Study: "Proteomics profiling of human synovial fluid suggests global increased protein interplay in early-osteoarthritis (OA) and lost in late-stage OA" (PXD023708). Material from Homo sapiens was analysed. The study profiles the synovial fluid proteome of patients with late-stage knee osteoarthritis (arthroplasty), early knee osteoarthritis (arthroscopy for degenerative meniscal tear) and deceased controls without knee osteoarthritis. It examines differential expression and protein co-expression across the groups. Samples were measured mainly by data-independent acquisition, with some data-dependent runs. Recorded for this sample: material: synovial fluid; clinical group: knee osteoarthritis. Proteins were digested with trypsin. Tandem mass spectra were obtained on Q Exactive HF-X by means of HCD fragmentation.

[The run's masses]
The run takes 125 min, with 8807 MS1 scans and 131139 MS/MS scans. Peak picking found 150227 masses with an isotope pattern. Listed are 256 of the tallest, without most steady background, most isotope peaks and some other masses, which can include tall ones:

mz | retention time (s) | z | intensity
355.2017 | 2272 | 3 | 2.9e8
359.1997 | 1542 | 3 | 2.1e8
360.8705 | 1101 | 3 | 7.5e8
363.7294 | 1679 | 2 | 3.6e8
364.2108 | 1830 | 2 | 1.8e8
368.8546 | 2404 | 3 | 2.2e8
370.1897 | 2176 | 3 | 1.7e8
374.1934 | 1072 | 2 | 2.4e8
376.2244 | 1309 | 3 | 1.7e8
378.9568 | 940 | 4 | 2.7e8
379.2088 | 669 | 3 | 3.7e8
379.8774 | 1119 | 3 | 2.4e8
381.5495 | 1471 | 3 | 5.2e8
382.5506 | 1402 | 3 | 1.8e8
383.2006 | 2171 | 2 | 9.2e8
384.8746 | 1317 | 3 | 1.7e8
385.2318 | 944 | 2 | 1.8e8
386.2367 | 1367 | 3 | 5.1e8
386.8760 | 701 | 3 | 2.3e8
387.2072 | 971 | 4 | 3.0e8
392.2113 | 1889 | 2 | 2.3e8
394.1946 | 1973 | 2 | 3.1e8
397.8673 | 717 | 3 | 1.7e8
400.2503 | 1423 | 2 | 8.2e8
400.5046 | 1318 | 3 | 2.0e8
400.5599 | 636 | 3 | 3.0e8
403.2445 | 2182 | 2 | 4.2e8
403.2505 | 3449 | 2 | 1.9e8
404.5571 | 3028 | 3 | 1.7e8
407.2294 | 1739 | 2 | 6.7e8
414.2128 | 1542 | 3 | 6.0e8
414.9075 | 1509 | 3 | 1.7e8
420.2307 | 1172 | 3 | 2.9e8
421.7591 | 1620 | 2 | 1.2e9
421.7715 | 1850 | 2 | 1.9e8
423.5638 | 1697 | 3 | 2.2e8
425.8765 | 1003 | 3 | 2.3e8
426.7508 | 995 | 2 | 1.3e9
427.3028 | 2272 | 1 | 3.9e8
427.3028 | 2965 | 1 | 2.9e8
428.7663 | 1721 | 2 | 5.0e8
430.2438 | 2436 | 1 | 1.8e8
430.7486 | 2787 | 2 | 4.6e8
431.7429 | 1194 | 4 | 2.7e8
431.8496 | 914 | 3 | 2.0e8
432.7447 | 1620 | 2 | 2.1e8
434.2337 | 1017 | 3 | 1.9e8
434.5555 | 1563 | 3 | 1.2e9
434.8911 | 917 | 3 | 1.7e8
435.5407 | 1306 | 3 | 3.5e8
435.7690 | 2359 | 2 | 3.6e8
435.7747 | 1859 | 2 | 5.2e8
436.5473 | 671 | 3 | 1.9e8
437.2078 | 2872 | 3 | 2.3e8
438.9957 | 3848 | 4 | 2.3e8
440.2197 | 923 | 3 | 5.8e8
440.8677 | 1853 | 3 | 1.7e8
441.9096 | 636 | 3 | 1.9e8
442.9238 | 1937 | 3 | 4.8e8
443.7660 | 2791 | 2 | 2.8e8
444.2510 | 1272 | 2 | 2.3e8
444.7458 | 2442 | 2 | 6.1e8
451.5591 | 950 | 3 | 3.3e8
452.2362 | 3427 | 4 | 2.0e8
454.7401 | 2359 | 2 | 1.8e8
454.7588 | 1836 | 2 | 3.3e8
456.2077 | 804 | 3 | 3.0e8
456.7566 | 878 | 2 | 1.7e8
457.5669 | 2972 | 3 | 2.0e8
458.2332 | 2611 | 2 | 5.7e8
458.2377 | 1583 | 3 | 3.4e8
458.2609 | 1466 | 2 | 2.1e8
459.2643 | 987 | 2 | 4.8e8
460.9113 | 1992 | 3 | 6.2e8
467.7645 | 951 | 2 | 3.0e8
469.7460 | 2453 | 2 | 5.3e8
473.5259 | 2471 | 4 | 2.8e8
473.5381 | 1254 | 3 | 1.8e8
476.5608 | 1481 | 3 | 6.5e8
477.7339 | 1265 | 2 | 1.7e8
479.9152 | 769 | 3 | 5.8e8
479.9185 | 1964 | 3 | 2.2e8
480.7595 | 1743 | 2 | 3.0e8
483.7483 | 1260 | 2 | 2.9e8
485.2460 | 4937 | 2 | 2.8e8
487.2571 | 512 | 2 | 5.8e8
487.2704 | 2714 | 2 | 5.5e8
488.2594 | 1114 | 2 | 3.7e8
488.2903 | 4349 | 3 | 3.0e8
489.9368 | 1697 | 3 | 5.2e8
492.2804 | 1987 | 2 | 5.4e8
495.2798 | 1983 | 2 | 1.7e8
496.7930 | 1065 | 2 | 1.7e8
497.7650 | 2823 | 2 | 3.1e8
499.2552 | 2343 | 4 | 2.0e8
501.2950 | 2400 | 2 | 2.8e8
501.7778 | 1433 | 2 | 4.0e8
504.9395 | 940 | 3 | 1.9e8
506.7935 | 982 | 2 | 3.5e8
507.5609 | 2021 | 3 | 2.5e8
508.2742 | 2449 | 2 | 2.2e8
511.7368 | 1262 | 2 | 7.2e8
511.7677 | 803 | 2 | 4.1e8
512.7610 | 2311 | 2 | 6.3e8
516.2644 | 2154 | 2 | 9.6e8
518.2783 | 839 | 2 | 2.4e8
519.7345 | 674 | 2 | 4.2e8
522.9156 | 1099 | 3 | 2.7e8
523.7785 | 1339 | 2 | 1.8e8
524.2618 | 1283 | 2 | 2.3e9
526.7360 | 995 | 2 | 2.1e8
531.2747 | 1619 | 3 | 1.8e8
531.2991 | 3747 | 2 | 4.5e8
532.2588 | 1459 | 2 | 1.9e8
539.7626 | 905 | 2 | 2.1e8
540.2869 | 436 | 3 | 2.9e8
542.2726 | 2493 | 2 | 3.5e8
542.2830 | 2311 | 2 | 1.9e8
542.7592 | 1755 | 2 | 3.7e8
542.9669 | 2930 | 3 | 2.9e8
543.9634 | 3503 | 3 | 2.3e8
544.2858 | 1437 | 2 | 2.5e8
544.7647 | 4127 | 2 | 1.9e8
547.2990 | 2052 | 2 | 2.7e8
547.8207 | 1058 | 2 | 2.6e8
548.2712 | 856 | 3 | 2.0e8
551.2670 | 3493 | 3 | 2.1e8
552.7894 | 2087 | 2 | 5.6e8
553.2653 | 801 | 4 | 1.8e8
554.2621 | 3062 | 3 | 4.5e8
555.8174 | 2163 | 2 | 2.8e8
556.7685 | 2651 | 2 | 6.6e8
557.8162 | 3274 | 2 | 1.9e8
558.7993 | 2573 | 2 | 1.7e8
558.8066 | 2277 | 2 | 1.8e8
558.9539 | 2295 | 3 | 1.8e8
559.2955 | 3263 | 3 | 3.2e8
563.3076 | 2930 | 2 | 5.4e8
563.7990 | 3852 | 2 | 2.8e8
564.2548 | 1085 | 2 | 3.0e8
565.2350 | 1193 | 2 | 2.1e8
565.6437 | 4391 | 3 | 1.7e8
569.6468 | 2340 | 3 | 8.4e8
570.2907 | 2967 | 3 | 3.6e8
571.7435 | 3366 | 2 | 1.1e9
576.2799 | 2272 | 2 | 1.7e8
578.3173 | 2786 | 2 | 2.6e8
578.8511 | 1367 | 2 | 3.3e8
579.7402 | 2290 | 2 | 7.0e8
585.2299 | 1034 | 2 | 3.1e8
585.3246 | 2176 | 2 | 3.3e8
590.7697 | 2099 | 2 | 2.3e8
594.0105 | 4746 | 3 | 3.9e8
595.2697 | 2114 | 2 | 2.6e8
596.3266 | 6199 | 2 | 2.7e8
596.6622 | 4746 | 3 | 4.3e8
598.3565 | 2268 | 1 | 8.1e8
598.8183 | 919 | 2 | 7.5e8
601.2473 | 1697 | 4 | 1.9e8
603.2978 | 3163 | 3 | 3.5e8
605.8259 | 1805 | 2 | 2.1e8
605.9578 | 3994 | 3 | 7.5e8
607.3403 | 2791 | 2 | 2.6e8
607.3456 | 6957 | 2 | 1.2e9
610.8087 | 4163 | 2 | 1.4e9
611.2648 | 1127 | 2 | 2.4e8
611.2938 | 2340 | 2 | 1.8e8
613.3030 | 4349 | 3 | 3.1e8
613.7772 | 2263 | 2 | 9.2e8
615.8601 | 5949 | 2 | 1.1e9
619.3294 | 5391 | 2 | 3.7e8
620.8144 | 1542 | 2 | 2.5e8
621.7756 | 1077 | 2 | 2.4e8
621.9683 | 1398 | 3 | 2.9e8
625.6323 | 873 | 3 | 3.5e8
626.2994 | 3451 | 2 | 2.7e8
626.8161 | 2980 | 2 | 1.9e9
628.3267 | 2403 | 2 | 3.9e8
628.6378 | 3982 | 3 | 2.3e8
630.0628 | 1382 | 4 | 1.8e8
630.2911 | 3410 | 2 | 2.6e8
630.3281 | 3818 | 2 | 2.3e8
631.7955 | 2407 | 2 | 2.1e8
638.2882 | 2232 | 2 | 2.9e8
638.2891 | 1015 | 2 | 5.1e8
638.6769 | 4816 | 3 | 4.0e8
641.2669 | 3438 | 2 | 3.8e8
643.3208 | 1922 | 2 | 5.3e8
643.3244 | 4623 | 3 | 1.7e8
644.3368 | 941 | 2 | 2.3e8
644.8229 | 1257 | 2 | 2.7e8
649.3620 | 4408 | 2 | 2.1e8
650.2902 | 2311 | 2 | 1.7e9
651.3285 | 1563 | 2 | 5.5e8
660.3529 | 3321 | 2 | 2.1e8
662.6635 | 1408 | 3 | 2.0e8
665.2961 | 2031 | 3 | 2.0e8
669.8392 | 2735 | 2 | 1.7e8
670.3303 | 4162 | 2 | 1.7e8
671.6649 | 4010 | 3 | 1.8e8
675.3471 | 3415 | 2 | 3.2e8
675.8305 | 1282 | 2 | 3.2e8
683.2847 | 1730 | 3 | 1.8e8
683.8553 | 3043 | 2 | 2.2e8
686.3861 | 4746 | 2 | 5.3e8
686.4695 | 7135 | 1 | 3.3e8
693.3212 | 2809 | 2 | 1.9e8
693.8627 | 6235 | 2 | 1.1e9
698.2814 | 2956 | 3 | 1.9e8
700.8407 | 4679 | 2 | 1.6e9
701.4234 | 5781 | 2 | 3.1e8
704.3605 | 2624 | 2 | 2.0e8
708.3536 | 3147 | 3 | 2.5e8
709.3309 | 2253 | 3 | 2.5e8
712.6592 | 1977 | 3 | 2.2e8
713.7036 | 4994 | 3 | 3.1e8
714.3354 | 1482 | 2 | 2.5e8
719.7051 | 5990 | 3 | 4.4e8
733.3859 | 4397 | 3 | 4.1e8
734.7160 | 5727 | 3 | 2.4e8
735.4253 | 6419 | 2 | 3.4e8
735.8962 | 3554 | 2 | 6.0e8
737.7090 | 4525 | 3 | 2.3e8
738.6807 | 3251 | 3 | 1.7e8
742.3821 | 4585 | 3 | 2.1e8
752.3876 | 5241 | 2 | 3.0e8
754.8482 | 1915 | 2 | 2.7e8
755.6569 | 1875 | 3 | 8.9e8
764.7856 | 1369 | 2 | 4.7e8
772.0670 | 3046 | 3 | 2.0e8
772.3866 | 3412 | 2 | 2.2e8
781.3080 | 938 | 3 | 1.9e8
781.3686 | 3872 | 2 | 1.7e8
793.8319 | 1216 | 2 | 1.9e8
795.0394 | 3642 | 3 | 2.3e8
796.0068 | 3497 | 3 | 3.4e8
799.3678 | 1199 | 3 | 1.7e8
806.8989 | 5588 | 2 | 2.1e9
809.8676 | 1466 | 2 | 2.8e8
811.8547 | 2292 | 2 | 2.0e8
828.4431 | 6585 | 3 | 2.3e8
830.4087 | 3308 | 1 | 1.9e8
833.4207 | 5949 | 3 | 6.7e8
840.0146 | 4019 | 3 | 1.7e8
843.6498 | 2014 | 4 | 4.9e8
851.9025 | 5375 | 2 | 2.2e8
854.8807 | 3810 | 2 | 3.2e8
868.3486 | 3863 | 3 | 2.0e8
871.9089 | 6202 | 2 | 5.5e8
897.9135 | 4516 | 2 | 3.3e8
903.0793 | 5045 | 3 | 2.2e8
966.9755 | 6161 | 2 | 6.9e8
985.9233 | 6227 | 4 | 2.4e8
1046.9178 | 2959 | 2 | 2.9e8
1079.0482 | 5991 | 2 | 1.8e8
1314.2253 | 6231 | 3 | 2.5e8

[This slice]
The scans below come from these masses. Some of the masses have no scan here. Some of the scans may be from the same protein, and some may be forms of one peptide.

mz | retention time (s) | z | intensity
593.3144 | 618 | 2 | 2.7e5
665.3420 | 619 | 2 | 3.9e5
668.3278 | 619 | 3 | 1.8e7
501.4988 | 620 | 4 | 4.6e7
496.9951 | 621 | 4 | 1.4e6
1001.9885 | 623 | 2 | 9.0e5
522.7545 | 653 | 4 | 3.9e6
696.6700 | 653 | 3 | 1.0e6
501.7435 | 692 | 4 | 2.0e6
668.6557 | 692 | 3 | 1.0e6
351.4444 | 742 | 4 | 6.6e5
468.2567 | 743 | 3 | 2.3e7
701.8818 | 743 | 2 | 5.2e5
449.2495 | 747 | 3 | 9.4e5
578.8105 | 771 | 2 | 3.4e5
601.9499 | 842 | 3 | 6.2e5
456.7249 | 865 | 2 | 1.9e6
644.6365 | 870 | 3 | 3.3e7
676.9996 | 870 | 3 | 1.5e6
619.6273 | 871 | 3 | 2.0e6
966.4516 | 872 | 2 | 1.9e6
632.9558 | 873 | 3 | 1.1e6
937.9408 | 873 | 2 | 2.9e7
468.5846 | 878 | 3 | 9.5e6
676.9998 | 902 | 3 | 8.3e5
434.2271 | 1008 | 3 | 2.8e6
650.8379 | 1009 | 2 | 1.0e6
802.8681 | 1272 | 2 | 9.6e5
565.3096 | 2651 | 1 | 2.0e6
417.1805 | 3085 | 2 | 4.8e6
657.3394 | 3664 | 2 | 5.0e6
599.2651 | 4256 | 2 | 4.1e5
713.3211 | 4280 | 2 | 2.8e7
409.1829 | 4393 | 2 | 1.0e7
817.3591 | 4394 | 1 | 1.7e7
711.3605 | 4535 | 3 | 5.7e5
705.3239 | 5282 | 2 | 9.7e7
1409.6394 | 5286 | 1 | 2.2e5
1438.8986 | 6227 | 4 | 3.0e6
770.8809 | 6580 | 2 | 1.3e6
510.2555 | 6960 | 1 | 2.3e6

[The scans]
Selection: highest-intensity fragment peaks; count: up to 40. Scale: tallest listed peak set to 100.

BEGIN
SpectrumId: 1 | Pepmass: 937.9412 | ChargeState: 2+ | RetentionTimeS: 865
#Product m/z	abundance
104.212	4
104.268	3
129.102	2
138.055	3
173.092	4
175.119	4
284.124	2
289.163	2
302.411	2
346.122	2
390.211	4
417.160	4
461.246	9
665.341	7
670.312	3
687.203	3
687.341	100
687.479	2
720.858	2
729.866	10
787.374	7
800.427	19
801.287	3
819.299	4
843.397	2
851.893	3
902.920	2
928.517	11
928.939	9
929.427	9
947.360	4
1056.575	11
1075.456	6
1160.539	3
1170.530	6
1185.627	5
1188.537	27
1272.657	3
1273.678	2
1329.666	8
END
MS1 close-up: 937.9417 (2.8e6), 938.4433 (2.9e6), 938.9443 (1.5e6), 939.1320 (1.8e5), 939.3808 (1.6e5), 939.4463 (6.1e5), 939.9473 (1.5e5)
Candidate: ATEDEGSEQKIPEATNR [very high, 99%]
Fragment matches: 173.09 b2; 175.12 y1; 284.12 b3-H2O; 289.16 y2; 346.12 TED internal; 390.21 y3; 417.16 b4; 461.25 y4; 665.34 y12²⁺; 670.31 y6-NH3; 687.34 y6; 720.86 y13-H2O²⁺; 729.87 y13²⁺; 787.37 y14²⁺; 800.43 y7; 801.29 b8-H2O; 819.30 b8; 843.40 y15-NH3²⁺; 851.89 y15²⁺; 928.52 y8; 928.94 prec-H2O²⁺; 929.43 prec-NH3²⁺; 947.36 b9; 1056.58 y9; 1075.46 b10; 1160.54 a11; 1170.53 b11-H2O; 1185.63 y10; 1188.54 b11; 1272.66 y11; 1329.67 y12

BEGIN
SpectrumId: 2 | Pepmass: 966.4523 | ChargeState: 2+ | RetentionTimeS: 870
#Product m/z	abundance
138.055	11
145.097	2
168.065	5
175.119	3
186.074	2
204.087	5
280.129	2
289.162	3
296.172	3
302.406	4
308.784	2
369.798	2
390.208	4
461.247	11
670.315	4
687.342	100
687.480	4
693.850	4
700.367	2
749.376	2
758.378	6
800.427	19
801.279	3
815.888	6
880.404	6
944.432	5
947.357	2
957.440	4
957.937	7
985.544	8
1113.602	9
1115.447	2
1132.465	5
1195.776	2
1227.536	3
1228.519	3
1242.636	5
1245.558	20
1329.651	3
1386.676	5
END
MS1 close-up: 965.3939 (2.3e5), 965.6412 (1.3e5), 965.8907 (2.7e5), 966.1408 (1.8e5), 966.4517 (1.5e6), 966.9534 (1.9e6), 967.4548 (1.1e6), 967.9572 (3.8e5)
Against scan 1, this peptide measures about 57.02 Da heavier. The peaks in common include that scan's b9, y1, y2, y3, y4, y6 and y7. Moved by the same mass: scan 1's b10 to 1132.47, b11 to 1245.56, y8 to 985.54, y9 to 1113.60, y10 to 1242.64.
Candidate: ATEDEGSEQK[+57.0215]IPEATNR [high, 90%]
Fragment matches: 145.10 a2; 175.12 y1; 289.16 y2; 390.21 y3; 461.25 y4; 670.32 y6-NH3; 687.34 y6; 693.85 y12²⁺; 749.38 y13-H2O²⁺; 758.38 y13²⁺; 800.43 y7; 801.28 b8-H2O; 815.89 y14²⁺; 880.40 y15²⁺; 947.36 b9; 957.44 prec-H2O²⁺; 957.94 prec-NH3²⁺; 985.54 y8; 1113.60 y9; 1115.45 b10-NH3; 1132.47 b10; 1227.54 b11-H2O; 1228.52 b11-NH3; 1242.64 y10; 1245.56 b11; 1386.68 y12

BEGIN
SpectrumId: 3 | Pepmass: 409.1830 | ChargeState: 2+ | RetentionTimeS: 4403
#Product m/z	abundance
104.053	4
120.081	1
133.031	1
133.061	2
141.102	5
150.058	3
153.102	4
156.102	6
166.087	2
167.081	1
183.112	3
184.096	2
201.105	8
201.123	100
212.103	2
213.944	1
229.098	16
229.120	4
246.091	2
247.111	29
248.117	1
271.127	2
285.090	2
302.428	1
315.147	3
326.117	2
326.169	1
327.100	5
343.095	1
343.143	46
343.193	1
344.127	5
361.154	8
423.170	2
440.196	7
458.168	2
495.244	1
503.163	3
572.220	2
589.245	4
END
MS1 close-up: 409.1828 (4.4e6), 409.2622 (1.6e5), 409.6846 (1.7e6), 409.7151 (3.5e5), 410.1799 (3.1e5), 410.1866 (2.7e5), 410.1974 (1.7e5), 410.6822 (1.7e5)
Candidate: DIPMNPM [high, 95%]
Fragment matches: 104.05 imm. M; 150.06 y1; 201.12 a2; 212.10 NP internal; 229.10 y2-H2O; 229.12 b2; 246.09 MN internal; 247.11 y2; 326.17 b3; 343.14 y3-H2O; 344.13 y3-NH3; 361.15 y3; 440.20 PMNP internal; 572.22 y5-NH3; 589.25 y5

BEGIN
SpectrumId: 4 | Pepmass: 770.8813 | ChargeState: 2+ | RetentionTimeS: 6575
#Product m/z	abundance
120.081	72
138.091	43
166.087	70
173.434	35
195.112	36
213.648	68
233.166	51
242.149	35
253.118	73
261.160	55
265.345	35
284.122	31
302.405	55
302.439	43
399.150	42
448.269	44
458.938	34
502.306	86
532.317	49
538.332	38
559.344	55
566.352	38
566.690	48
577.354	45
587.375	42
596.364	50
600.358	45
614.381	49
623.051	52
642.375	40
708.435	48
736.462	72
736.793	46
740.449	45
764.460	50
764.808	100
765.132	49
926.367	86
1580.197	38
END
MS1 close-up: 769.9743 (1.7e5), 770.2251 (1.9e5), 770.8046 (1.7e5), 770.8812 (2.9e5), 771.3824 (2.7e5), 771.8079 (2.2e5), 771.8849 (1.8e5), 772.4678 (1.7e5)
Candidate: LFLGALPGEDSSTSF [high, 90%]
Fragment matches: 120.08 imm. F; 166.09 y1; 233.17 a2; 242.15 LGA internal; 253.12 y2; 261.16 b2; 284.12 PGE internal; 399.15 PGED internal; 502.31 b5; 926.37 y9

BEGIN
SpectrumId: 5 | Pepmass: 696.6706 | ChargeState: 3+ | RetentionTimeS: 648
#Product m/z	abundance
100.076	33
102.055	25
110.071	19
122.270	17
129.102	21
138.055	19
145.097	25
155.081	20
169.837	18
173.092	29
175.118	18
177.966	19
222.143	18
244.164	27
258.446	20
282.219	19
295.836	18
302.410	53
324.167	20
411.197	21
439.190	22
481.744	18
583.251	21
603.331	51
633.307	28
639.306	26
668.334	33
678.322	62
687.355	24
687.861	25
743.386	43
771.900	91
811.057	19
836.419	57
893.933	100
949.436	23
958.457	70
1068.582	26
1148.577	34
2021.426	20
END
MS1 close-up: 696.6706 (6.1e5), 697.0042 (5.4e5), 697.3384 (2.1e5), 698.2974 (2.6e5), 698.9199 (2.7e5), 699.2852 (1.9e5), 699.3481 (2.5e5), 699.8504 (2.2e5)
Candidate: ATEDEGSEQK[+57.0215]IPEATNRR [very low, 30%]
Fragment matches: 102.06 imm. E; 145.10 a2; 155.08 b2-H2O; 173.09 b2; 175.12 y1; 639.31 y16³⁺; 743.39 y12²⁺; 771.90 y13²⁺; 836.42 y14²⁺; 893.93 y15²⁺; 958.46 y16²⁺

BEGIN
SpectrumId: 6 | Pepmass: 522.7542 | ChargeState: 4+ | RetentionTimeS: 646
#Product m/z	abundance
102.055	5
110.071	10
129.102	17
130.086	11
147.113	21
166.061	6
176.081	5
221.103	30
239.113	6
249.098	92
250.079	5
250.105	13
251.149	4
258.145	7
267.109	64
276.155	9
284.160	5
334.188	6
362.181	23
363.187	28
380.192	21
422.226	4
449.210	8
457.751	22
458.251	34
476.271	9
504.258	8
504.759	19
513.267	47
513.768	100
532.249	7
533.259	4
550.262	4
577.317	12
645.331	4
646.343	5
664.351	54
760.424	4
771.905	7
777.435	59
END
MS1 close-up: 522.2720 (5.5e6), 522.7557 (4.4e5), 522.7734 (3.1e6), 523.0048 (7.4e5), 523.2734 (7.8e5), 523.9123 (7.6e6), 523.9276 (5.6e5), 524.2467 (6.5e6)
Candidate: ATEDEGSEQK[+57.0215]IPEATNRR [very low, 30%]
Fragment matches: 102.06 imm. E; 422.23 y7²⁺; 771.91 y13²⁺

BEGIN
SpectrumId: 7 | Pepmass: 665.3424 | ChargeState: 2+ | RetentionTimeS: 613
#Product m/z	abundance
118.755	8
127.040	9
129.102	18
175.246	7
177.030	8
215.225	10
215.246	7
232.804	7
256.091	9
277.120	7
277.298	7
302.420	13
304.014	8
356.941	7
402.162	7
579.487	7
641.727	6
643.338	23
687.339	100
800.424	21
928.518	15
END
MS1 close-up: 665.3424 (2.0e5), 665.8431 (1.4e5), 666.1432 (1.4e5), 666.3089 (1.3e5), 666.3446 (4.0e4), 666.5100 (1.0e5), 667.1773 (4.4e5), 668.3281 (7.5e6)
Compared with scan 1, the neutral mass is about 545.20 Da lighter. Recurring here: that scan's y6, y7 and y8. Moved by the same mass: scan 1's b9 to 402.16 (b4 here), b11 to 643.34 (b6 here).
Candidate: GSEQKIPEATNR [high, 90%]
Fragment matches: 256.09 b3-H2O; 402.16 b4; 643.34 b6; 687.34 y6; 800.42 y7; 928.52 y8

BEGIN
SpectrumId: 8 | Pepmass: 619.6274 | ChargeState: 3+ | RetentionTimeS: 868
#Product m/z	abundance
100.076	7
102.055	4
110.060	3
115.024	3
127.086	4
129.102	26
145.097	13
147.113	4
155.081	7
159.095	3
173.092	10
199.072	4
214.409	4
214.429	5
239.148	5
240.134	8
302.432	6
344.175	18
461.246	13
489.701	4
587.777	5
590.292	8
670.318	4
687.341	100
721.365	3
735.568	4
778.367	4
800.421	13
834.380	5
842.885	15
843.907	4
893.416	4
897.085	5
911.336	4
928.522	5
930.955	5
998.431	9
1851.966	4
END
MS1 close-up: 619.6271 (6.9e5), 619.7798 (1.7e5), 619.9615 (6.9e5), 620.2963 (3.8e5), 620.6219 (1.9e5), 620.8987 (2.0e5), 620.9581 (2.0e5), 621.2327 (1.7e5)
Candidate: ATED[-18.0106]EGSEQKIPEATNR [very low, 35%]; else ATEDEGS[-18.0106]EQKIPEATNR [very low, 25%]; else ATEDEGSE[-18.0106]QKIPEATNR [very low, 15%]; else ATEDE[-18.0106]GSEQKIPEATNR [very low, 15%]
Positional isomers that this scan does not fully resolve.
Fragment matches for the first candidate: 102.06 imm. E; 145.10 a2; 155.08 b2-H2O; 173.09 b2; 344.18 y6²⁺; 461.25 y4; 590.29 y5; 670.32 y6-NH3; 687.34 y6; 778.37 y14²⁺; 800.42 y7; 834.38 y15-NH3²⁺; 842.89 y15²⁺; 893.42 y16²⁺; 911.34 b9-H2O; 928.52 y8

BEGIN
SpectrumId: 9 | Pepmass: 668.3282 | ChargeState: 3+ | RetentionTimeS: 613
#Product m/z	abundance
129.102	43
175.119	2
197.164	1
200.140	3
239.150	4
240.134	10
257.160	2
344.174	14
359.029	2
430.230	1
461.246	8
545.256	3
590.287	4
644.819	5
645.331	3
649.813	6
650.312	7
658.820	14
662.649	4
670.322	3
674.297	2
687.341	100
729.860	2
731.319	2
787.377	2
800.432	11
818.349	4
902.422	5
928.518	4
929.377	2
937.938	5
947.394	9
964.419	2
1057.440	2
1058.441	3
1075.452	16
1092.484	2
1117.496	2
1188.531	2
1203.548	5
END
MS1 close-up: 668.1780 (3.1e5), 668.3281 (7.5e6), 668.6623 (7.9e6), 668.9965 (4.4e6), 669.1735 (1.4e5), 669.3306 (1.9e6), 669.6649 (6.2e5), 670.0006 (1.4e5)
Relative to scan 2, the neutral mass is about 71.07 Da heavier. Shared peaks include that scan's y1, y4, y6 and y7. Shifted by that mass: that scan's b10 to 1203.55 (b11 here).
Candidate: KATEDEGSEQKIPEATNR [very high, 99%]
Fragment matches: 175.12 y1; 200.14 b2; 257.16 QK internal; 344.17 y6²⁺; 430.23 b4; 461.25 y4; 545.26 b5; 590.29 y5; 649.81 b12-H2O²⁺; 650.31 b12-NH3²⁺; 658.82 b12²⁺; 662.65 prec-NH3³⁺; 674.30 b6; 687.34 y6; 729.86 y13²⁺; 731.32 b7; 787.38 y14²⁺; 800.43 y7; 818.35 b8; 902.42 y16²⁺; 928.52 y8; 929.38 b9-H2O; 937.94 y17²⁺; 947.39 b9; 1057.44 b10-H2O; 1058.44 b10-H2O+i; 1075.45 b10; 1203.55 b11

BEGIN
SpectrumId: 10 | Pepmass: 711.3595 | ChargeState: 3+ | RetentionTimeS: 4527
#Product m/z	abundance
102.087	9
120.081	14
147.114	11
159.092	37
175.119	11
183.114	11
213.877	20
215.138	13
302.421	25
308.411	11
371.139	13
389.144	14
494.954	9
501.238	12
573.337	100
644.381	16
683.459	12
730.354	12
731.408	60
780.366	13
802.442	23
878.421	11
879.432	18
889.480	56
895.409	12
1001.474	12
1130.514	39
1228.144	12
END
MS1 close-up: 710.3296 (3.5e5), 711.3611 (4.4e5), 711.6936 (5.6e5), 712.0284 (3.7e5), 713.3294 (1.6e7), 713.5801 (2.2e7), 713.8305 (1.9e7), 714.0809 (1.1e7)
Candidate: DSWLDK[+57.0215]QAEISASAPTSLR [moderate, 70%]; else DSWLD[+57.0215]KQAEISASAPTSLR [very low, 5%]
Positional isomers that this scan does not fully resolve.
Fragment matches for the first candidate: 159.09 imm. W; 175.12 y1; 371.14 b3-H2O; 389.14 b3; 501.24 b8²⁺; 573.34 y5; 644.38 y6; 731.41 y7; 780.37 b14²⁺; 802.44 y8; 879.43 b16²⁺; 889.48 y9; 1001.47 b8; 1130.51 b9

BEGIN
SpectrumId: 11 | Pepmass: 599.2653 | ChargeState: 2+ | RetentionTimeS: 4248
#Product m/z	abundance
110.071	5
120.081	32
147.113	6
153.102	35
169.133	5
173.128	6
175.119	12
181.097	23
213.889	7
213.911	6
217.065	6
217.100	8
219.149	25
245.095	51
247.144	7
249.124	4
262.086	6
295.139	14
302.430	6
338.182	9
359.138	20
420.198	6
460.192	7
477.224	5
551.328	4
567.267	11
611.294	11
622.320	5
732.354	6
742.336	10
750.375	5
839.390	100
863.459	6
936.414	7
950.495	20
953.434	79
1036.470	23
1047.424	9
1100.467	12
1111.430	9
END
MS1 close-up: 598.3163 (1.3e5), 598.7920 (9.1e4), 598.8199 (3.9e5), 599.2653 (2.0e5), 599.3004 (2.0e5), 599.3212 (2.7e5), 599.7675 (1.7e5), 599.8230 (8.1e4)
Candidate: PM[+15.9949]NPMC[+57.0215]IYR [very high, 98%]
Fragment matches: 175.12 y1; 181.10 b2-CH4SO; 217.10 a2; 245.10 b2; 262.09 M[+15.9949]N internal; 295.14 b3-CH4SO; 338.18 y2; 359.14 b3; 420.20 y6²⁺; 477.22 y7²⁺; 567.27 prec-CH4SO²⁺; 611.29 y4; 742.34 y5; 839.39 y6; 936.41 y7-NH3; 953.43 y7; 1036.47 y8-CH4SO; 1100.47 y8

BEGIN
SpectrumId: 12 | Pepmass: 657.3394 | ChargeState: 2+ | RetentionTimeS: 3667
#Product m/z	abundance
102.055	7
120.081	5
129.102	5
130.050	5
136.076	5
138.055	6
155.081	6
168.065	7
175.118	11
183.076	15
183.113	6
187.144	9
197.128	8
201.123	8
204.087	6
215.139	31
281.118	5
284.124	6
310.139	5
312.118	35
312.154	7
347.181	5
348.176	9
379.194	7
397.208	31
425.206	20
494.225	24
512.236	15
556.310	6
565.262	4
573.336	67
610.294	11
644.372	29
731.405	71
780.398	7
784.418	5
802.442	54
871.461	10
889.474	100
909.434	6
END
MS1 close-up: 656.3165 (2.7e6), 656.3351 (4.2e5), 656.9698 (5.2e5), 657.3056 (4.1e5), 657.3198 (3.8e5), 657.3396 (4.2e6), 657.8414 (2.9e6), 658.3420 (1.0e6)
Candidate: [-17.0265]-QAEISASAPTSLR [very high, 99%]
Fragment matches: 102.06 imm. E; 155.08 a2; 175.12 y1; 183.08 b2; 183.11 IS-H2O internal; 201.12 IS internal; 284.12 a3; 312.12 b3; 397.21 a4; 425.21 b4; 494.23 b5-H2O; 512.24 b5; 556.31 y5-NH3; 565.26 b6-H2O; 573.34 y5; 644.37 y6; 731.41 y7; 802.44 y8; 871.46 y9-H2O; 889.47 y9

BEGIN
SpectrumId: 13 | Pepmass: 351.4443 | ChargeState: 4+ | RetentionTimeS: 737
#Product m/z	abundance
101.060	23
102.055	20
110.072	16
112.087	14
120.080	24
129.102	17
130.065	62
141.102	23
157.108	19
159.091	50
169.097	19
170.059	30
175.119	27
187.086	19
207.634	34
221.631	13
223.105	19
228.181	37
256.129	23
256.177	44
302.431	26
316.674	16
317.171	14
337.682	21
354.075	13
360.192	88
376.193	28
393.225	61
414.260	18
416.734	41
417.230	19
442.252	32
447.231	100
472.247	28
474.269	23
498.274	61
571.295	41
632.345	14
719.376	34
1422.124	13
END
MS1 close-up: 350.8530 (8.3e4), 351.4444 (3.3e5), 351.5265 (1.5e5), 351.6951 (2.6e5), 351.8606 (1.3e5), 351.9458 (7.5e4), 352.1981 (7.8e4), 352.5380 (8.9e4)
Candidate: RVWELSK[+57.0215]ANSR [high, 90%]
Fragment matches: 102.06 imm. E; 112.09 imm. R-NH3; 120.08 b2-NH3²⁺; 157.11 y1-H2O; 159.09 imm. W; 175.12 y1; 221.63 b3²⁺; 228.18 a2; 256.18 b2; 316.67 y5²⁺; 360.19 y6²⁺; 376.19 y3; 414.26 a3; 416.73 y7²⁺; 442.25 b3; 447.23 y4; 472.25 y8-H2O²⁺; 571.30 b4; 632.35 y5; 719.38 y6

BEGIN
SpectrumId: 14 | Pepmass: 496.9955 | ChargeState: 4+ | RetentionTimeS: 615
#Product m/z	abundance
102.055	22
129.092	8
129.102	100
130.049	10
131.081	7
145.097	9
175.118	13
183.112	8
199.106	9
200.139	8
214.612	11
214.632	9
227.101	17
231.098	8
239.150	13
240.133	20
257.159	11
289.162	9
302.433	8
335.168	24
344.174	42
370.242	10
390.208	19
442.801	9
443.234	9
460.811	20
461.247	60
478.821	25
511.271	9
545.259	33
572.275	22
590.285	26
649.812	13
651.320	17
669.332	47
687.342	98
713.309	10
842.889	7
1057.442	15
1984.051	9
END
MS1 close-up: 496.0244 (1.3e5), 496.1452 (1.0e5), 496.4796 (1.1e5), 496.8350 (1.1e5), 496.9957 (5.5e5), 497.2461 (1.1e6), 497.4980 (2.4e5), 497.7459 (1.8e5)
Candidate: KATEDE[-18.0106]GSEQKIPEATNR [low, 40%]; else KATEDEGS[-18.0106]EQKIPEATNR [very low, 25%]; else KATEDEGSE[-18.0106]QKIPEATNR [very low, 15%]; else KATED[-18.0106]EGSEQKIPEATNR [very low, 5%]
Positional isomers that this scan does not fully resolve.
Fragment matches for the first candidate: 102.06 imm. E; 175.12 y1; 183.11 b2-NH3; 199.11 PE-CO internal; 200.14 b2; 227.10 PE internal; 231.10 TE internal; 257.16 QK internal; 289.16 y2; 335.17 y6-H2O²⁺; 344.17 y6²⁺; 370.24 QKI internal; 390.21 y3; 443.23 y4-H2O; 461.25 y4; 545.26 b5; 572.28 y5-H2O; 590.29 y5; 649.81 b12²⁺; 669.33 y6-H2O; 687.34 y6; 713.31 b7; 842.89 y15²⁺; 1057.44 b10

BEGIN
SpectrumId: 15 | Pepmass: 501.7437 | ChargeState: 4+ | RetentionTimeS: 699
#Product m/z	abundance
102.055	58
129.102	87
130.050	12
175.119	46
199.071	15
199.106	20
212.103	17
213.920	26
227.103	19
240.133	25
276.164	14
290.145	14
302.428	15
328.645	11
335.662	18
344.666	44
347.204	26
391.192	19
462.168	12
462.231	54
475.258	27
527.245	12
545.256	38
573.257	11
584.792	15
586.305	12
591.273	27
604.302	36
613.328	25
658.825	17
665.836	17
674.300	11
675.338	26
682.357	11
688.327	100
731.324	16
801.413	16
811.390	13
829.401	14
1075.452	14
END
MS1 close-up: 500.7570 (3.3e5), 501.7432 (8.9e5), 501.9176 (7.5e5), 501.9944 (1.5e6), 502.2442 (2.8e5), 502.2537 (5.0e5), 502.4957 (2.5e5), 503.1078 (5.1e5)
Compared with scan 9, the neutral mass is about 0.98 Da heavier. Shared peaks include scan 9's b5, b6, b7, b10, b12²⁺ and y1. Shifted by that mass, divided by the ion's charge: scan 9's y4 to 462.23, y5 to 591.27, y6 to 688.33, y6²⁺ to 344.67, y7 to 801.41.
Candidate: KATEDEGSEQKIPEATN[+0.9840]R [very high, 99%]
Fragment matches: 102.06 imm. E; 175.12 y1; 199.11 PE-CO internal; 227.10 PE internal; 290.15 y2; 328.65 b6-H2O²⁺; 335.66 y6-H2O²⁺; 344.67 y6²⁺; 391.19 y3; 462.23 y4; 527.25 b5-H2O; 545.26 b5; 573.26 y5-H2O; 591.27 y5; 658.83 b12²⁺; 665.84 y12²⁺; 674.30 b6; 688.33 y6; 731.32 b7; 801.41 y7; 1075.45 b10

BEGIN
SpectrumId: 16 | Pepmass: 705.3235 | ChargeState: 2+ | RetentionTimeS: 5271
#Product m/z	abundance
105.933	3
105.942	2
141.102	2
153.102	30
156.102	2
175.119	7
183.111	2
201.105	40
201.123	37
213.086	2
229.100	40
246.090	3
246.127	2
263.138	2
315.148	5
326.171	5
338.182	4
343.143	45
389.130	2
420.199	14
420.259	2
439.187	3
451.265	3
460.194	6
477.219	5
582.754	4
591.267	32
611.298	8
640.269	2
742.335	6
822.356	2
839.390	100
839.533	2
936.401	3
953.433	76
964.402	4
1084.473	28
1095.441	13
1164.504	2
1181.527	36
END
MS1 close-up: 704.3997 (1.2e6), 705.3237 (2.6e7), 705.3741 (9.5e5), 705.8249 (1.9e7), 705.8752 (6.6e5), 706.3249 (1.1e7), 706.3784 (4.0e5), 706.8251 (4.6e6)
Against scan 3, the neutral mass is about 592.28 Da heavier. Recurring here: scan 3's b3. Moved by the same mass: that scan's y1 to 742.34 (y5 here), y2 to 839.39 (y6 here), y3 to 953.43 (y7 here), y5 to 1181.53 (y9 here).
Candidate: DIPMNPMC[+57.0215]IYR [very high, 99%]
Fragment matches: 175.12 y1; 201.11 PM-CO internal; 201.12 a2; 229.10 PM internal; 246.09 MN internal; 326.17 b3; 338.18 y2; 343.14 PMN internal; 389.13 PMC[+57.0215] internal; 420.20 y6²⁺; 451.27 y3; 477.22 y7²⁺; 582.75 y9-NH3²⁺; 591.27 y9²⁺; 611.30 y4; 742.34 y5; 822.36 y6-NH3; 839.39 y6; 936.40 y7-NH3; 953.43 y7; 1084.47 y8; 1164.50 y9-NH3; 1181.53 y9

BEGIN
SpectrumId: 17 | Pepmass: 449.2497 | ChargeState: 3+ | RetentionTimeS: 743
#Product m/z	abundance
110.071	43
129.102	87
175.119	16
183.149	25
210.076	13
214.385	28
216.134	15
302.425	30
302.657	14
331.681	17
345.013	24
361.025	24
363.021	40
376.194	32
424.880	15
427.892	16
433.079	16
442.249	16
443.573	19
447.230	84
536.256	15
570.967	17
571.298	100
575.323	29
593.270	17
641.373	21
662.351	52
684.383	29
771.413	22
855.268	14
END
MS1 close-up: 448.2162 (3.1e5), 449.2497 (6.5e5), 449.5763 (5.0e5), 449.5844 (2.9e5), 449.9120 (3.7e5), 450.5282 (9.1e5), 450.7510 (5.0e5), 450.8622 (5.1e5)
Against scan 13, this peptide measures about 57.02 Da lighter. Shared peaks include scan 13's b3, b4, y1, y3 and y4. Moved by the same mass, divided by the ion's charge: that scan's y5 to 575.32, y6 to 662.35, y6²⁺ to 331.68.
Candidate: RVWELSKANSR [very high, 99%]
Fragment matches: 175.12 y1; 216.13 SK internal; 331.68 y6²⁺; 376.19 y3; 442.25 b3; 443.57 prec-NH3³⁺; 447.23 y4; 571.30 b4; 575.32 y5; 662.35 y6; 684.38 b5; 771.41 b6

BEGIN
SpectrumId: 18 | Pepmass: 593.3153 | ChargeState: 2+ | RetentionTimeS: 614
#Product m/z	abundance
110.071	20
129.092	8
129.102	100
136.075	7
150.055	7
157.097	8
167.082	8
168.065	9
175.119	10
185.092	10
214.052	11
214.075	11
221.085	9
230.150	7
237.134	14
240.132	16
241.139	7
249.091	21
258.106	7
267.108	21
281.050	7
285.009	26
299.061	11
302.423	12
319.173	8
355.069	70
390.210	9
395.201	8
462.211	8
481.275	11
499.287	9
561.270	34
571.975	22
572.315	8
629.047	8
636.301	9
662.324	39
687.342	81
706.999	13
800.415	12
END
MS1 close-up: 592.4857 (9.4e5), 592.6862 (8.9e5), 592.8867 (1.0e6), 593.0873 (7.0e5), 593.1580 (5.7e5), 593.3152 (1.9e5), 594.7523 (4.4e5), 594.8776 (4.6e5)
Against scan 7, this peptide measures about 144.05 Da lighter. The two peak together, so the shorter may have broken off the longer in the ion source. Recurring here: that scan's y6. Moved by the same mass: that scan's b4 to 258.11 (b2 here), b6 to 499.29 (b4 here).
Candidate: EQKIPEATNR [very high, 99%]
Fragment matches: 175.12 y1; 258.11 b2; 390.21 y3; 481.28 b4-H2O; 499.29 b4; 687.34 y6

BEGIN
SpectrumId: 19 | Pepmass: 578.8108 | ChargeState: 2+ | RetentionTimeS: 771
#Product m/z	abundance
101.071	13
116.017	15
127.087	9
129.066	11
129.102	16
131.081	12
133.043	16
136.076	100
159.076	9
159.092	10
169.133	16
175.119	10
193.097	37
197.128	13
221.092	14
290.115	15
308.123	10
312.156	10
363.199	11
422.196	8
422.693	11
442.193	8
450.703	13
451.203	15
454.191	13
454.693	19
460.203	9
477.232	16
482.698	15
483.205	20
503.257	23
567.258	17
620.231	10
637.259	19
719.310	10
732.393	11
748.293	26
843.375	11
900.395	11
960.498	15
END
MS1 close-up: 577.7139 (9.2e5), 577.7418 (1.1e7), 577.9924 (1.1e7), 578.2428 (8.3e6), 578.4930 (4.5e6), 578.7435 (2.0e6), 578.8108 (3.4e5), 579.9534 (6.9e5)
Candidate: PVDIC[+57.0215]TAKPR [low, 60%]
Fragment matches: 133.04 imm. C(cam); 169.13 a2; 175.12 y1; 197.13 b2; 312.16 b3; 567.26 b5-H2O; 732.39 y6; 960.50 y8

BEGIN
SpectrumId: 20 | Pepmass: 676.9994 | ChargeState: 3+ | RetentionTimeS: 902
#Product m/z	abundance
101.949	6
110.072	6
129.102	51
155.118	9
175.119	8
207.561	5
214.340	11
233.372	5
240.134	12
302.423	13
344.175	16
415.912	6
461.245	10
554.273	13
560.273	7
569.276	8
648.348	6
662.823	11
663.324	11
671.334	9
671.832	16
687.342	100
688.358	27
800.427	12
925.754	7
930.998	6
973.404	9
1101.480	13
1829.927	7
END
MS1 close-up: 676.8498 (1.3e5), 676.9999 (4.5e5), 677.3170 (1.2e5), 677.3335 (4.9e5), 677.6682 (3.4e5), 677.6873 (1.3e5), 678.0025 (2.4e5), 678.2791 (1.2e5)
Candidate: unknown

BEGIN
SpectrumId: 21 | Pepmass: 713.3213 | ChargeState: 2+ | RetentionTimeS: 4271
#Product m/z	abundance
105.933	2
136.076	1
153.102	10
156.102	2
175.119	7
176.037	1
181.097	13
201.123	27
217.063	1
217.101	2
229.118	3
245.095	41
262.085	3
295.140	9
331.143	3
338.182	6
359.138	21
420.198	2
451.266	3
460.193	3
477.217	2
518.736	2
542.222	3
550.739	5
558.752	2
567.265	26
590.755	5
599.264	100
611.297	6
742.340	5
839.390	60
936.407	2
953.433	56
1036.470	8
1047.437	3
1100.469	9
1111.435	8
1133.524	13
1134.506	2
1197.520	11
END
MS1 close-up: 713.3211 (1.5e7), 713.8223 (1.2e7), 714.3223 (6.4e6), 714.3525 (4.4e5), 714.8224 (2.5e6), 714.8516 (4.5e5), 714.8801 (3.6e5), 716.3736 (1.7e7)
Against scan 16, the neutral mass is about 16.00 Da heavier. The peaks in common include that scan's y2, y3, y4, y5, y6, y6²⁺, y7 and y7²⁺. Moved by the same mass, divided by the ion's charge: that scan's y8 to 1100.47, y9 to 1197.52, y9²⁺ to 599.26.
Candidate: DIPM[+15.9949]NPMC[+57.0215]IYR [very high, 99%]
Fragment matches: 136.08 imm. Y; 175.12 y1; 201.12 a2; 217.10 PM[+15.9949]-CO internal; 229.12 b2; 245.10 PM[+15.9949] internal; 262.09 M[+15.9949]N internal; 338.18 y2; 359.14 PM[+15.9949]N internal; 420.20 y6²⁺; 451.27 y3; 477.22 y7²⁺; 518.74 y8-CH4SO²⁺; 542.22 y8-NH3²⁺; 550.74 y8²⁺; 567.27 y9-CH4SO²⁺; 590.76 y9-NH3²⁺; 599.26 y9²⁺; 611.30 y4; 742.34 y5; 839.39 y6; 936.41 y7-NH3; 953.43 y7; 1036.47 y8-CH4SO; 1100.47 y8; 1133.52 y9-CH4SO; 1197.52 y9

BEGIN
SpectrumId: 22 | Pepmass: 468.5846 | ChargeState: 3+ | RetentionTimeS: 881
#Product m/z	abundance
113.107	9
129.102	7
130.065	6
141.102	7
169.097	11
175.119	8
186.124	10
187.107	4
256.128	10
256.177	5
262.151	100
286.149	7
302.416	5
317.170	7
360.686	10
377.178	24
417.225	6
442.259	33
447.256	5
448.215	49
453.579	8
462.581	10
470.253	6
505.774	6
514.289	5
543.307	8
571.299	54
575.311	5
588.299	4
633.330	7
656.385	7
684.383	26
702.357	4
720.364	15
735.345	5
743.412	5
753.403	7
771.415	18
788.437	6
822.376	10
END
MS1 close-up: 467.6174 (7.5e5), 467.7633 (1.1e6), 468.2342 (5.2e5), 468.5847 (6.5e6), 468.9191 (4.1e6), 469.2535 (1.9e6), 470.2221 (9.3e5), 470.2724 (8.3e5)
Relative to scan 13, the neutral mass is about 0.98 Da heavier. Shared peaks include scan 13's b2, b3, b4 and y1. Shifted by that mass, divided by the ion's charge: that scan's y5 to 633.33, y5²⁺ to 317.17, y6 to 720.36, y6²⁺ to 360.69, y7²⁺ to 417.23.
Candidate: RVWELSK[+58.0055]ANSR [moderate, 70%]
Fragment matches: 175.12 y1; 256.18 b2; 262.15 y2; 317.17 y5²⁺; 360.69 y6²⁺; 417.23 y7²⁺; 442.26 b3; 462.58 prec-H2O³⁺; 470.25 b7-H2O²⁺; 505.77 b8-H2O²⁺; 543.31 a4; 571.30 b4; 633.33 y5; 656.39 a5; 684.38 b5; 702.36 y6-H2O; 720.36 y6; 753.40 b6-H2O; 771.42 b6

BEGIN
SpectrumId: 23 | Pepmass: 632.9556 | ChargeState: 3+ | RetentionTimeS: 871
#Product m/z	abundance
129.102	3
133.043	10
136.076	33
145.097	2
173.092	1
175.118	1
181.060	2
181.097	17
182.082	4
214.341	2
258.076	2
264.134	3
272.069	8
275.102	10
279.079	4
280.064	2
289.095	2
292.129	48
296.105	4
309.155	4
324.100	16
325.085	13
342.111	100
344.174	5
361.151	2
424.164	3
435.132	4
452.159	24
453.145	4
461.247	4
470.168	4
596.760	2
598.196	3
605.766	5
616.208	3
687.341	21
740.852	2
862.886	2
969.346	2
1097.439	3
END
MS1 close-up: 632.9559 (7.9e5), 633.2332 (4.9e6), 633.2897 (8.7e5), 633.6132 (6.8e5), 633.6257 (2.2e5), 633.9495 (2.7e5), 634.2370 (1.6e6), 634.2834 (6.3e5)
Candidate: ATEDEGSEQKIPEATNR plus a sodium ion in place of a proton (+21.982 Da), site not determined [low, 40%]
Fragment matches: 145.10 a2; 173.09 b2; 175.12 y1; 344.17 y6²⁺; 461.25 y4; 596.76 b11-H2O²⁺; 605.77 b11²⁺; 687.34 y6; 740.85 y13²⁺; 862.89 y15²⁺; 969.35 b9; 1097.44 b10

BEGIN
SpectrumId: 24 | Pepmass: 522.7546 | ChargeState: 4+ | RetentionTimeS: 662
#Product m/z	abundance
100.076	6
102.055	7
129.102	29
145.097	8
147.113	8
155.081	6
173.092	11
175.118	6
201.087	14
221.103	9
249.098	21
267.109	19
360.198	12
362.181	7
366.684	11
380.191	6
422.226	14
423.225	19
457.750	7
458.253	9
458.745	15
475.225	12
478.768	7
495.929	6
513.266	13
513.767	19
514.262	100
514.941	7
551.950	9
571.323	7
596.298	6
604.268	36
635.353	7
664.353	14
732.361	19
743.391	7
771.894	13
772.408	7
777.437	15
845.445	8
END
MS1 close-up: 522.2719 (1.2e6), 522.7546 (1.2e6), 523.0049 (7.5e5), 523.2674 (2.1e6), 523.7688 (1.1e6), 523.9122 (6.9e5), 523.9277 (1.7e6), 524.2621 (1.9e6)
Relative to scan 1, the neutral mass is about 213.12 Da heavier. The peaks in common include scan 1's b2 and y1. Moved by the same mass, divided by the ion's charge: scan 1's y12²⁺ to 771.89 (y13²⁺ here).
Candidate: ATEDEGSEQK[+57.0215]IPEATNRR [high, 90%]
Fragment matches: 102.06 imm. E; 145.10 a2; 155.08 b2-H2O; 173.09 b2; 175.12 y1; 422.23 y7²⁺; 478.77 y8²⁺; 495.93 y12³⁺; 514.94 y13³⁺; 571.32 y9²⁺; 596.30 y15³⁺; 635.35 y10²⁺; 743.39 y12²⁺; 771.89 y13²⁺

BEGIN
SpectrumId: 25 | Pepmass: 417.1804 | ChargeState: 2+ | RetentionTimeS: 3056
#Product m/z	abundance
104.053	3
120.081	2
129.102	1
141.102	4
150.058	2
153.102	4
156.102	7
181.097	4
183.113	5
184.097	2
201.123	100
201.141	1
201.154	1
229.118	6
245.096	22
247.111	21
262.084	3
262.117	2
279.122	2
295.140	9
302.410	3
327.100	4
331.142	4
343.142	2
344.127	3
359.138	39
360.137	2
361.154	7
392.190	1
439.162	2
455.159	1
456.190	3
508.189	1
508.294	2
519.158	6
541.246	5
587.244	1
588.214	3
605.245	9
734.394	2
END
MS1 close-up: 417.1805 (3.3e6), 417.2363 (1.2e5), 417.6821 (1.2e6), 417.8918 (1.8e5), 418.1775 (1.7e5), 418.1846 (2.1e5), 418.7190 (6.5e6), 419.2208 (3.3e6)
Compared with scan 3, this peptide measures about 15.99 Da heavier. Recurring here: that scan's b2, y1, y2 and y3. Moved by the same mass: that scan's y5 to 605.25.
Candidate: DIPM[+15.9949]NPM [very high, 98%]
Fragment matches: 104.05 imm. M; 150.06 y1; 201.12 a2; 229.12 b2; 245.10 PM[+15.9949] internal; 247.11 y2; 262.08 M[+15.9949]N internal; 343.14 y3-H2O; 344.13 y3-NH3; 359.14 PM[+15.9949]N internal; 361.15 y3; 456.19 PM[+15.9949]NP internal; 508.19 y4; 541.25 y5-CH4SO; 587.24 b5; 588.21 y5-NH3; 605.25 y5

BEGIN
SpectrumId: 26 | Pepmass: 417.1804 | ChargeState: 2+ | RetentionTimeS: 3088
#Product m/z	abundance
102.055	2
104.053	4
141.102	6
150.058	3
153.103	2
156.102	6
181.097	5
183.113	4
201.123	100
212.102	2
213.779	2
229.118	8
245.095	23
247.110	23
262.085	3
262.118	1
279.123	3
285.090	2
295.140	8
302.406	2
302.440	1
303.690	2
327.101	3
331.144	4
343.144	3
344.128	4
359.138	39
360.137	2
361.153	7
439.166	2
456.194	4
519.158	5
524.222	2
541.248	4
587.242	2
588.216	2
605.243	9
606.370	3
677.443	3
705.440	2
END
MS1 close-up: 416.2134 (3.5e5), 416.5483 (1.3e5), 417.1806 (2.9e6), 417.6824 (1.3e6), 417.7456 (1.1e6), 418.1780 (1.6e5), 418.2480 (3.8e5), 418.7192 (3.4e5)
Same precursor as scan 25. The peaks in common include scan 25's b2, b5, y1, y2, y3 and y5.
Candidate: DIPM[+15.9949]NPM [high, 85%]; else DIP[+15.9949]MNPM [very low, 10%]
Positional isomers that this scan does not fully resolve.
Fragment matches for the first candidate: 104.05 imm. M; 150.06 y1; 201.12 a2; 212.10 NP internal; 229.12 b2; 245.10 PM[+15.9949] internal; 247.11 y2; 262.09 M[+15.9949]N internal; 343.14 y3-H2O; 344.13 y3-NH3; 359.14 PM[+15.9949]N internal; 361.15 y3; 456.19 PM[+15.9949]NP internal; 587.24 b5; 588.22 y5-NH3; 605.24 y5

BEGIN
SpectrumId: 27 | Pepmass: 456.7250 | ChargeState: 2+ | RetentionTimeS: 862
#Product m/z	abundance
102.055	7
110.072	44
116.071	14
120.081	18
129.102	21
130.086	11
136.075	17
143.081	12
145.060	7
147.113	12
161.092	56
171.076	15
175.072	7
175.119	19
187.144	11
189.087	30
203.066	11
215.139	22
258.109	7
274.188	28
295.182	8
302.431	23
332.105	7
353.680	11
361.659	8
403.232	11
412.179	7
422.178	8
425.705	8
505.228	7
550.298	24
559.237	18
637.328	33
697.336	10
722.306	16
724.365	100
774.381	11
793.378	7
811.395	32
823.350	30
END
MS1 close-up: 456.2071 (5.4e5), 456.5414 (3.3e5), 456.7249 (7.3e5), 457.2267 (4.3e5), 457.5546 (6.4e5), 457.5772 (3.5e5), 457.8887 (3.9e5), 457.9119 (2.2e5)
Candidate: TSSSFEVR [very high, 99%]
Fragment matches: 102.06 imm. E; 120.08 imm. F; 161.09 a2; 171.08 b2-H2O; 175.07 SS internal; 175.12 y1; 189.09 b2; 258.11 b3-H2O; 274.19 y2; 353.68 y6-H2O²⁺; 403.23 y3; 550.30 y4; 637.33 y5; 724.37 y6; 793.38 y7-H2O; 811.40 y7

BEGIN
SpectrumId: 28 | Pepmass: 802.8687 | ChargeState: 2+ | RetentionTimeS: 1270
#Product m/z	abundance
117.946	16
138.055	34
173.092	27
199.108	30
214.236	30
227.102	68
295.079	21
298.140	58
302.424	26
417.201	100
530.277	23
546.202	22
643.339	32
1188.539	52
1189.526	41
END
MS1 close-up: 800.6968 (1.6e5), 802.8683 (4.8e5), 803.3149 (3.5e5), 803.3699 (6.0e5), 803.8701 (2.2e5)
Relative to scan 1, this peptide measures about 270.14 Da lighter. Shared peaks include that scan's b2 and b11. Moved by the same mass: that scan's y6 to 417.20 (y4 here), y7 to 530.28 (y5 here).
Candidate: ATEDEGSEQKIPEAT [high, 90%]
Fragment matches: 173.09 b2; 298.14 PEA internal; 417.20 y4; 530.28 y5; 546.20 b5; 1188.54 b11

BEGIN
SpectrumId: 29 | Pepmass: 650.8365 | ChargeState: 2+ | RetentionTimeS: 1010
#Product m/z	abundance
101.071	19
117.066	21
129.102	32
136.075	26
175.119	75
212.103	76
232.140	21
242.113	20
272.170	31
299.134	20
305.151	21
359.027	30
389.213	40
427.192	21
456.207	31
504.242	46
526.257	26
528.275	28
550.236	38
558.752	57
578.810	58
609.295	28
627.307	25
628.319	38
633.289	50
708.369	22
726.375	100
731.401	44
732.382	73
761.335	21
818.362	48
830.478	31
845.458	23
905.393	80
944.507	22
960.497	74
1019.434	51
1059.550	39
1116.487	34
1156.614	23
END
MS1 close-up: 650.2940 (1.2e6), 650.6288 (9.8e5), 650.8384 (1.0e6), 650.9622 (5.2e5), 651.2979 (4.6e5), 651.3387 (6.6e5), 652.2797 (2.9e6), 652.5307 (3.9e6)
Candidate: GSPVDIC[+57.0215]TAKPR [very high, 99%]
Fragment matches: 117.07 a2; 175.12 y1; 242.11 b3; 272.17 y2; 456.21 b5; 578.81 y10²⁺; 732.38 y6; 845.46 y7; 960.50 y8; 1059.55 y9; 1156.61 y10

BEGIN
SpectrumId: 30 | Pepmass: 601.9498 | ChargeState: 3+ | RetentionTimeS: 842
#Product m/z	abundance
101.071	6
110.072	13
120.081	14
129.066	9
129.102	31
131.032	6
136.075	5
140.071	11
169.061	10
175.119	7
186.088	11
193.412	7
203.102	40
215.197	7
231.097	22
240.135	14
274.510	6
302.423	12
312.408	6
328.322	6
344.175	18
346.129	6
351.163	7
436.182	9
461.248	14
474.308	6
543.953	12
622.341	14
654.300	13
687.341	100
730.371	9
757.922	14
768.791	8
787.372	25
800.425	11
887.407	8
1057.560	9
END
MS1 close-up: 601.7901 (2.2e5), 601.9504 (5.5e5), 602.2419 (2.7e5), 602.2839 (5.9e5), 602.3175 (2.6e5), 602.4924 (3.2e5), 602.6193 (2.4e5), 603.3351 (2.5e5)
Compared with scan 1, the neutral mass is about 71.04 Da lighter. The peaks in common include scan 1's y1, y4, y6, y7 and y14²⁺.
Candidate: TEDEGSEQKIPEATNR [high, 90%]
Fragment matches: 101.07 imm. Q; 175.12 y1; 203.10 a2; 231.10 b2; 344.18 y6²⁺; 461.25 y4; 687.34 y6; 787.37 y14²⁺; 800.43 y7

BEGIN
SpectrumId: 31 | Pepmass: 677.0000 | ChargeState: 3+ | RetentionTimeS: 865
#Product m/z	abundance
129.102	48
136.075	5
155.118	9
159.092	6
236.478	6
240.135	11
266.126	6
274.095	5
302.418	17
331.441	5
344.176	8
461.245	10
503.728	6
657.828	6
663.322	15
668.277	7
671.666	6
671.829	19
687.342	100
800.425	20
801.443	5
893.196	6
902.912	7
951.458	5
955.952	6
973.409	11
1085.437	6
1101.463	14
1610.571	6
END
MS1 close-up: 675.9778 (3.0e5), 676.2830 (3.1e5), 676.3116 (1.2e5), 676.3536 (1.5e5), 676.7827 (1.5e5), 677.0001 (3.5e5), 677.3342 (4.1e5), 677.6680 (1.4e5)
Candidate: no reliable match

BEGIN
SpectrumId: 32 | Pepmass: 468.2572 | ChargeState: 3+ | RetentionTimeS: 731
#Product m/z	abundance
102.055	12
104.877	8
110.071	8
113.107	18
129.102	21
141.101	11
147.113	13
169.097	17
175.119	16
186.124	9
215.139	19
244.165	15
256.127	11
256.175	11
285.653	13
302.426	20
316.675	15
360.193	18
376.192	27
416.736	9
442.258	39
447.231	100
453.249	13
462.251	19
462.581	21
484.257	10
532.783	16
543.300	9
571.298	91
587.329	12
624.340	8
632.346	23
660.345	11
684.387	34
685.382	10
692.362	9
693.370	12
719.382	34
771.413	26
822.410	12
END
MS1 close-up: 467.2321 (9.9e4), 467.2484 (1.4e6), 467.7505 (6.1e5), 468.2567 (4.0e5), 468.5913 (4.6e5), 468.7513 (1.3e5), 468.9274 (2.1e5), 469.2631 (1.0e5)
Same neutral mass as scan 13, at another charge and at about the same time. The peaks in common include that scan's y1, y3, y4, y5, y5²⁺, y6, y6²⁺ and y7²⁺.
Candidate: RVWELSK[+57.0215]ANSR [high, 90%]
Fragment matches: 102.06 imm. E; 175.12 y1; 256.18 b2; 316.68 y5²⁺; 360.19 y6²⁺; 376.19 y3; 416.74 y7²⁺; 442.26 b3; 447.23 y4; 462.25 prec-H2O³⁺; 462.58 prec-NH3³⁺; 543.30 a4; 571.30 b4; 632.35 y5; 684.39 b5; 719.38 y6; 771.41 b6

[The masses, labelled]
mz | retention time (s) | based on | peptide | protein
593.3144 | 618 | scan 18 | EQKIPEATNR | SERPINC1
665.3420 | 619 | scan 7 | GSEQKIPEATNR | SERPINC1
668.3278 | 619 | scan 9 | KATEDEGSEQKIPEATNR | SERPINC1
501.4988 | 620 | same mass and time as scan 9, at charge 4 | KATEDEGSEQKIPEATNR | SERPINC1
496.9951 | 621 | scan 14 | KATEDE[-18.0106]GSEQKIPEATNR (site uncertain) | SERPINC1
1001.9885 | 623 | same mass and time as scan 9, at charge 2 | KATEDEGSEQKIPEATNR | SERPINC1
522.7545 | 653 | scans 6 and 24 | ATEDEGSEQK[+57.0215]IPEATNRR | SERPINC1
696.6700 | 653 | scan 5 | ATEDEGSEQK[+57.0215]IPEATNRR (only a guess) | SERPINC1, if the peptide is right
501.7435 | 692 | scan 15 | KATEDEGSEQKIPEATN[+0.9840]R | SERPINC1
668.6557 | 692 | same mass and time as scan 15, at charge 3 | KATEDEGSEQKIPEATN[+0.9840]R | SERPINC1
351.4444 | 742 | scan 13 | RVWELSK[+57.0215]ANSR | SERPINC1
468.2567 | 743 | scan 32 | RVWELSK[+57.0215]ANSR | SERPINC1
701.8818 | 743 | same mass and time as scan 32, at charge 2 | RVWELSK[+57.0215]ANSR | SERPINC1
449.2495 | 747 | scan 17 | RVWELSKANSR | SERPINC1
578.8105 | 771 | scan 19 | PVDIC[+57.0215]TAKPR (uncertain) | SERPINC1, if the peptide is right
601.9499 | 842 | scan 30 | TEDEGSEQKIPEATNR | SERPINC1
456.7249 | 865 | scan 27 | TSSSFEVR | SHBG
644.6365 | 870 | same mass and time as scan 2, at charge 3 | ATEDEGSEQK[+57.0215]IPEATNR | SERPINC1
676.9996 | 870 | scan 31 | unlabelled | -
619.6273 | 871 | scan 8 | ATED[-18.0106]EGSEQKIPEATNR (site uncertain) | SERPINC1
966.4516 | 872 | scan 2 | ATEDEGSEQK[+57.0215]IPEATNR | SERPINC1
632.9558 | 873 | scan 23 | ATEDEGSEQKIPEATNR with a sodium ion in place of a proton (+21.982 Da); the site is not settled (only a guess) | SERPINC1, if the peptide is right
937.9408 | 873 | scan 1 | ATEDEGSEQKIPEATNR | SERPINC1
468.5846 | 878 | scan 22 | RVWELSK[+58.0055]ANSR (uncertain) | SERPINC1, if the peptide is right
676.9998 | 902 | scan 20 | unlabelled | -
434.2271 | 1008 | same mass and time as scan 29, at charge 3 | GSPVDIC[+57.0215]TAKPR | SERPINC1
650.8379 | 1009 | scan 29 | GSPVDIC[+57.0215]TAKPR | SERPINC1
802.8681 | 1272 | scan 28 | ATEDEGSEQKIPEAT | SERPINC1
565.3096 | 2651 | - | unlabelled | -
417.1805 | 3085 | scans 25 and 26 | DIPM[+15.9949]NPM | SERPINC1
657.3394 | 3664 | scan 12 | [-17.0265]-QAEISASAPTSLR | SHBG
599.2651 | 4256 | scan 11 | PM[+15.9949]NPMC[+57.0215]IYR | SERPINC1
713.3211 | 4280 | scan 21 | DIPM[+15.9949]NPMC[+57.0215]IYR | SERPINC1
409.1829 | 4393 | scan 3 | DIPMNPM | SERPINC1
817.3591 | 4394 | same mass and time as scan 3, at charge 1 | DIPMNPM | SERPINC1
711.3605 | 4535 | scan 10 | DSWLDK[+57.0215]QAEISASAPTSLR (uncertain) | SHBG, if the peptide is right
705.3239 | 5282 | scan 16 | DIPMNPMC[+57.0215]IYR | SERPINC1
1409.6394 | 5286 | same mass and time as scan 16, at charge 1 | DIPMNPMC[+57.0215]IYR | SERPINC1
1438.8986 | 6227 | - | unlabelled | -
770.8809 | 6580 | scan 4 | LFLGALPGEDSSTSF | SHBG
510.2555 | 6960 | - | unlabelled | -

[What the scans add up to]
- Scans 1, 2, 3, 7, 8, 9, 11, 13, 14, 15, 16, 17, 18, 21, 24, 25, 26, 28, 29, 30 and 32: 12 peptides of Antithrombin-III (SERPINC1, P01008). These scans cover residues 34-56 and 61-89 of its 464 residues. Scans 5, 6, 19, 22 and 23 may belong here too.
- Scans 4, 12 and 27: 3 peptides of Sex hormone-binding globulin (SHBG, P04278). These scans cover residues 69-76, 203-215 and 347-361 of its 402 residues. Scan 10 may belong here too.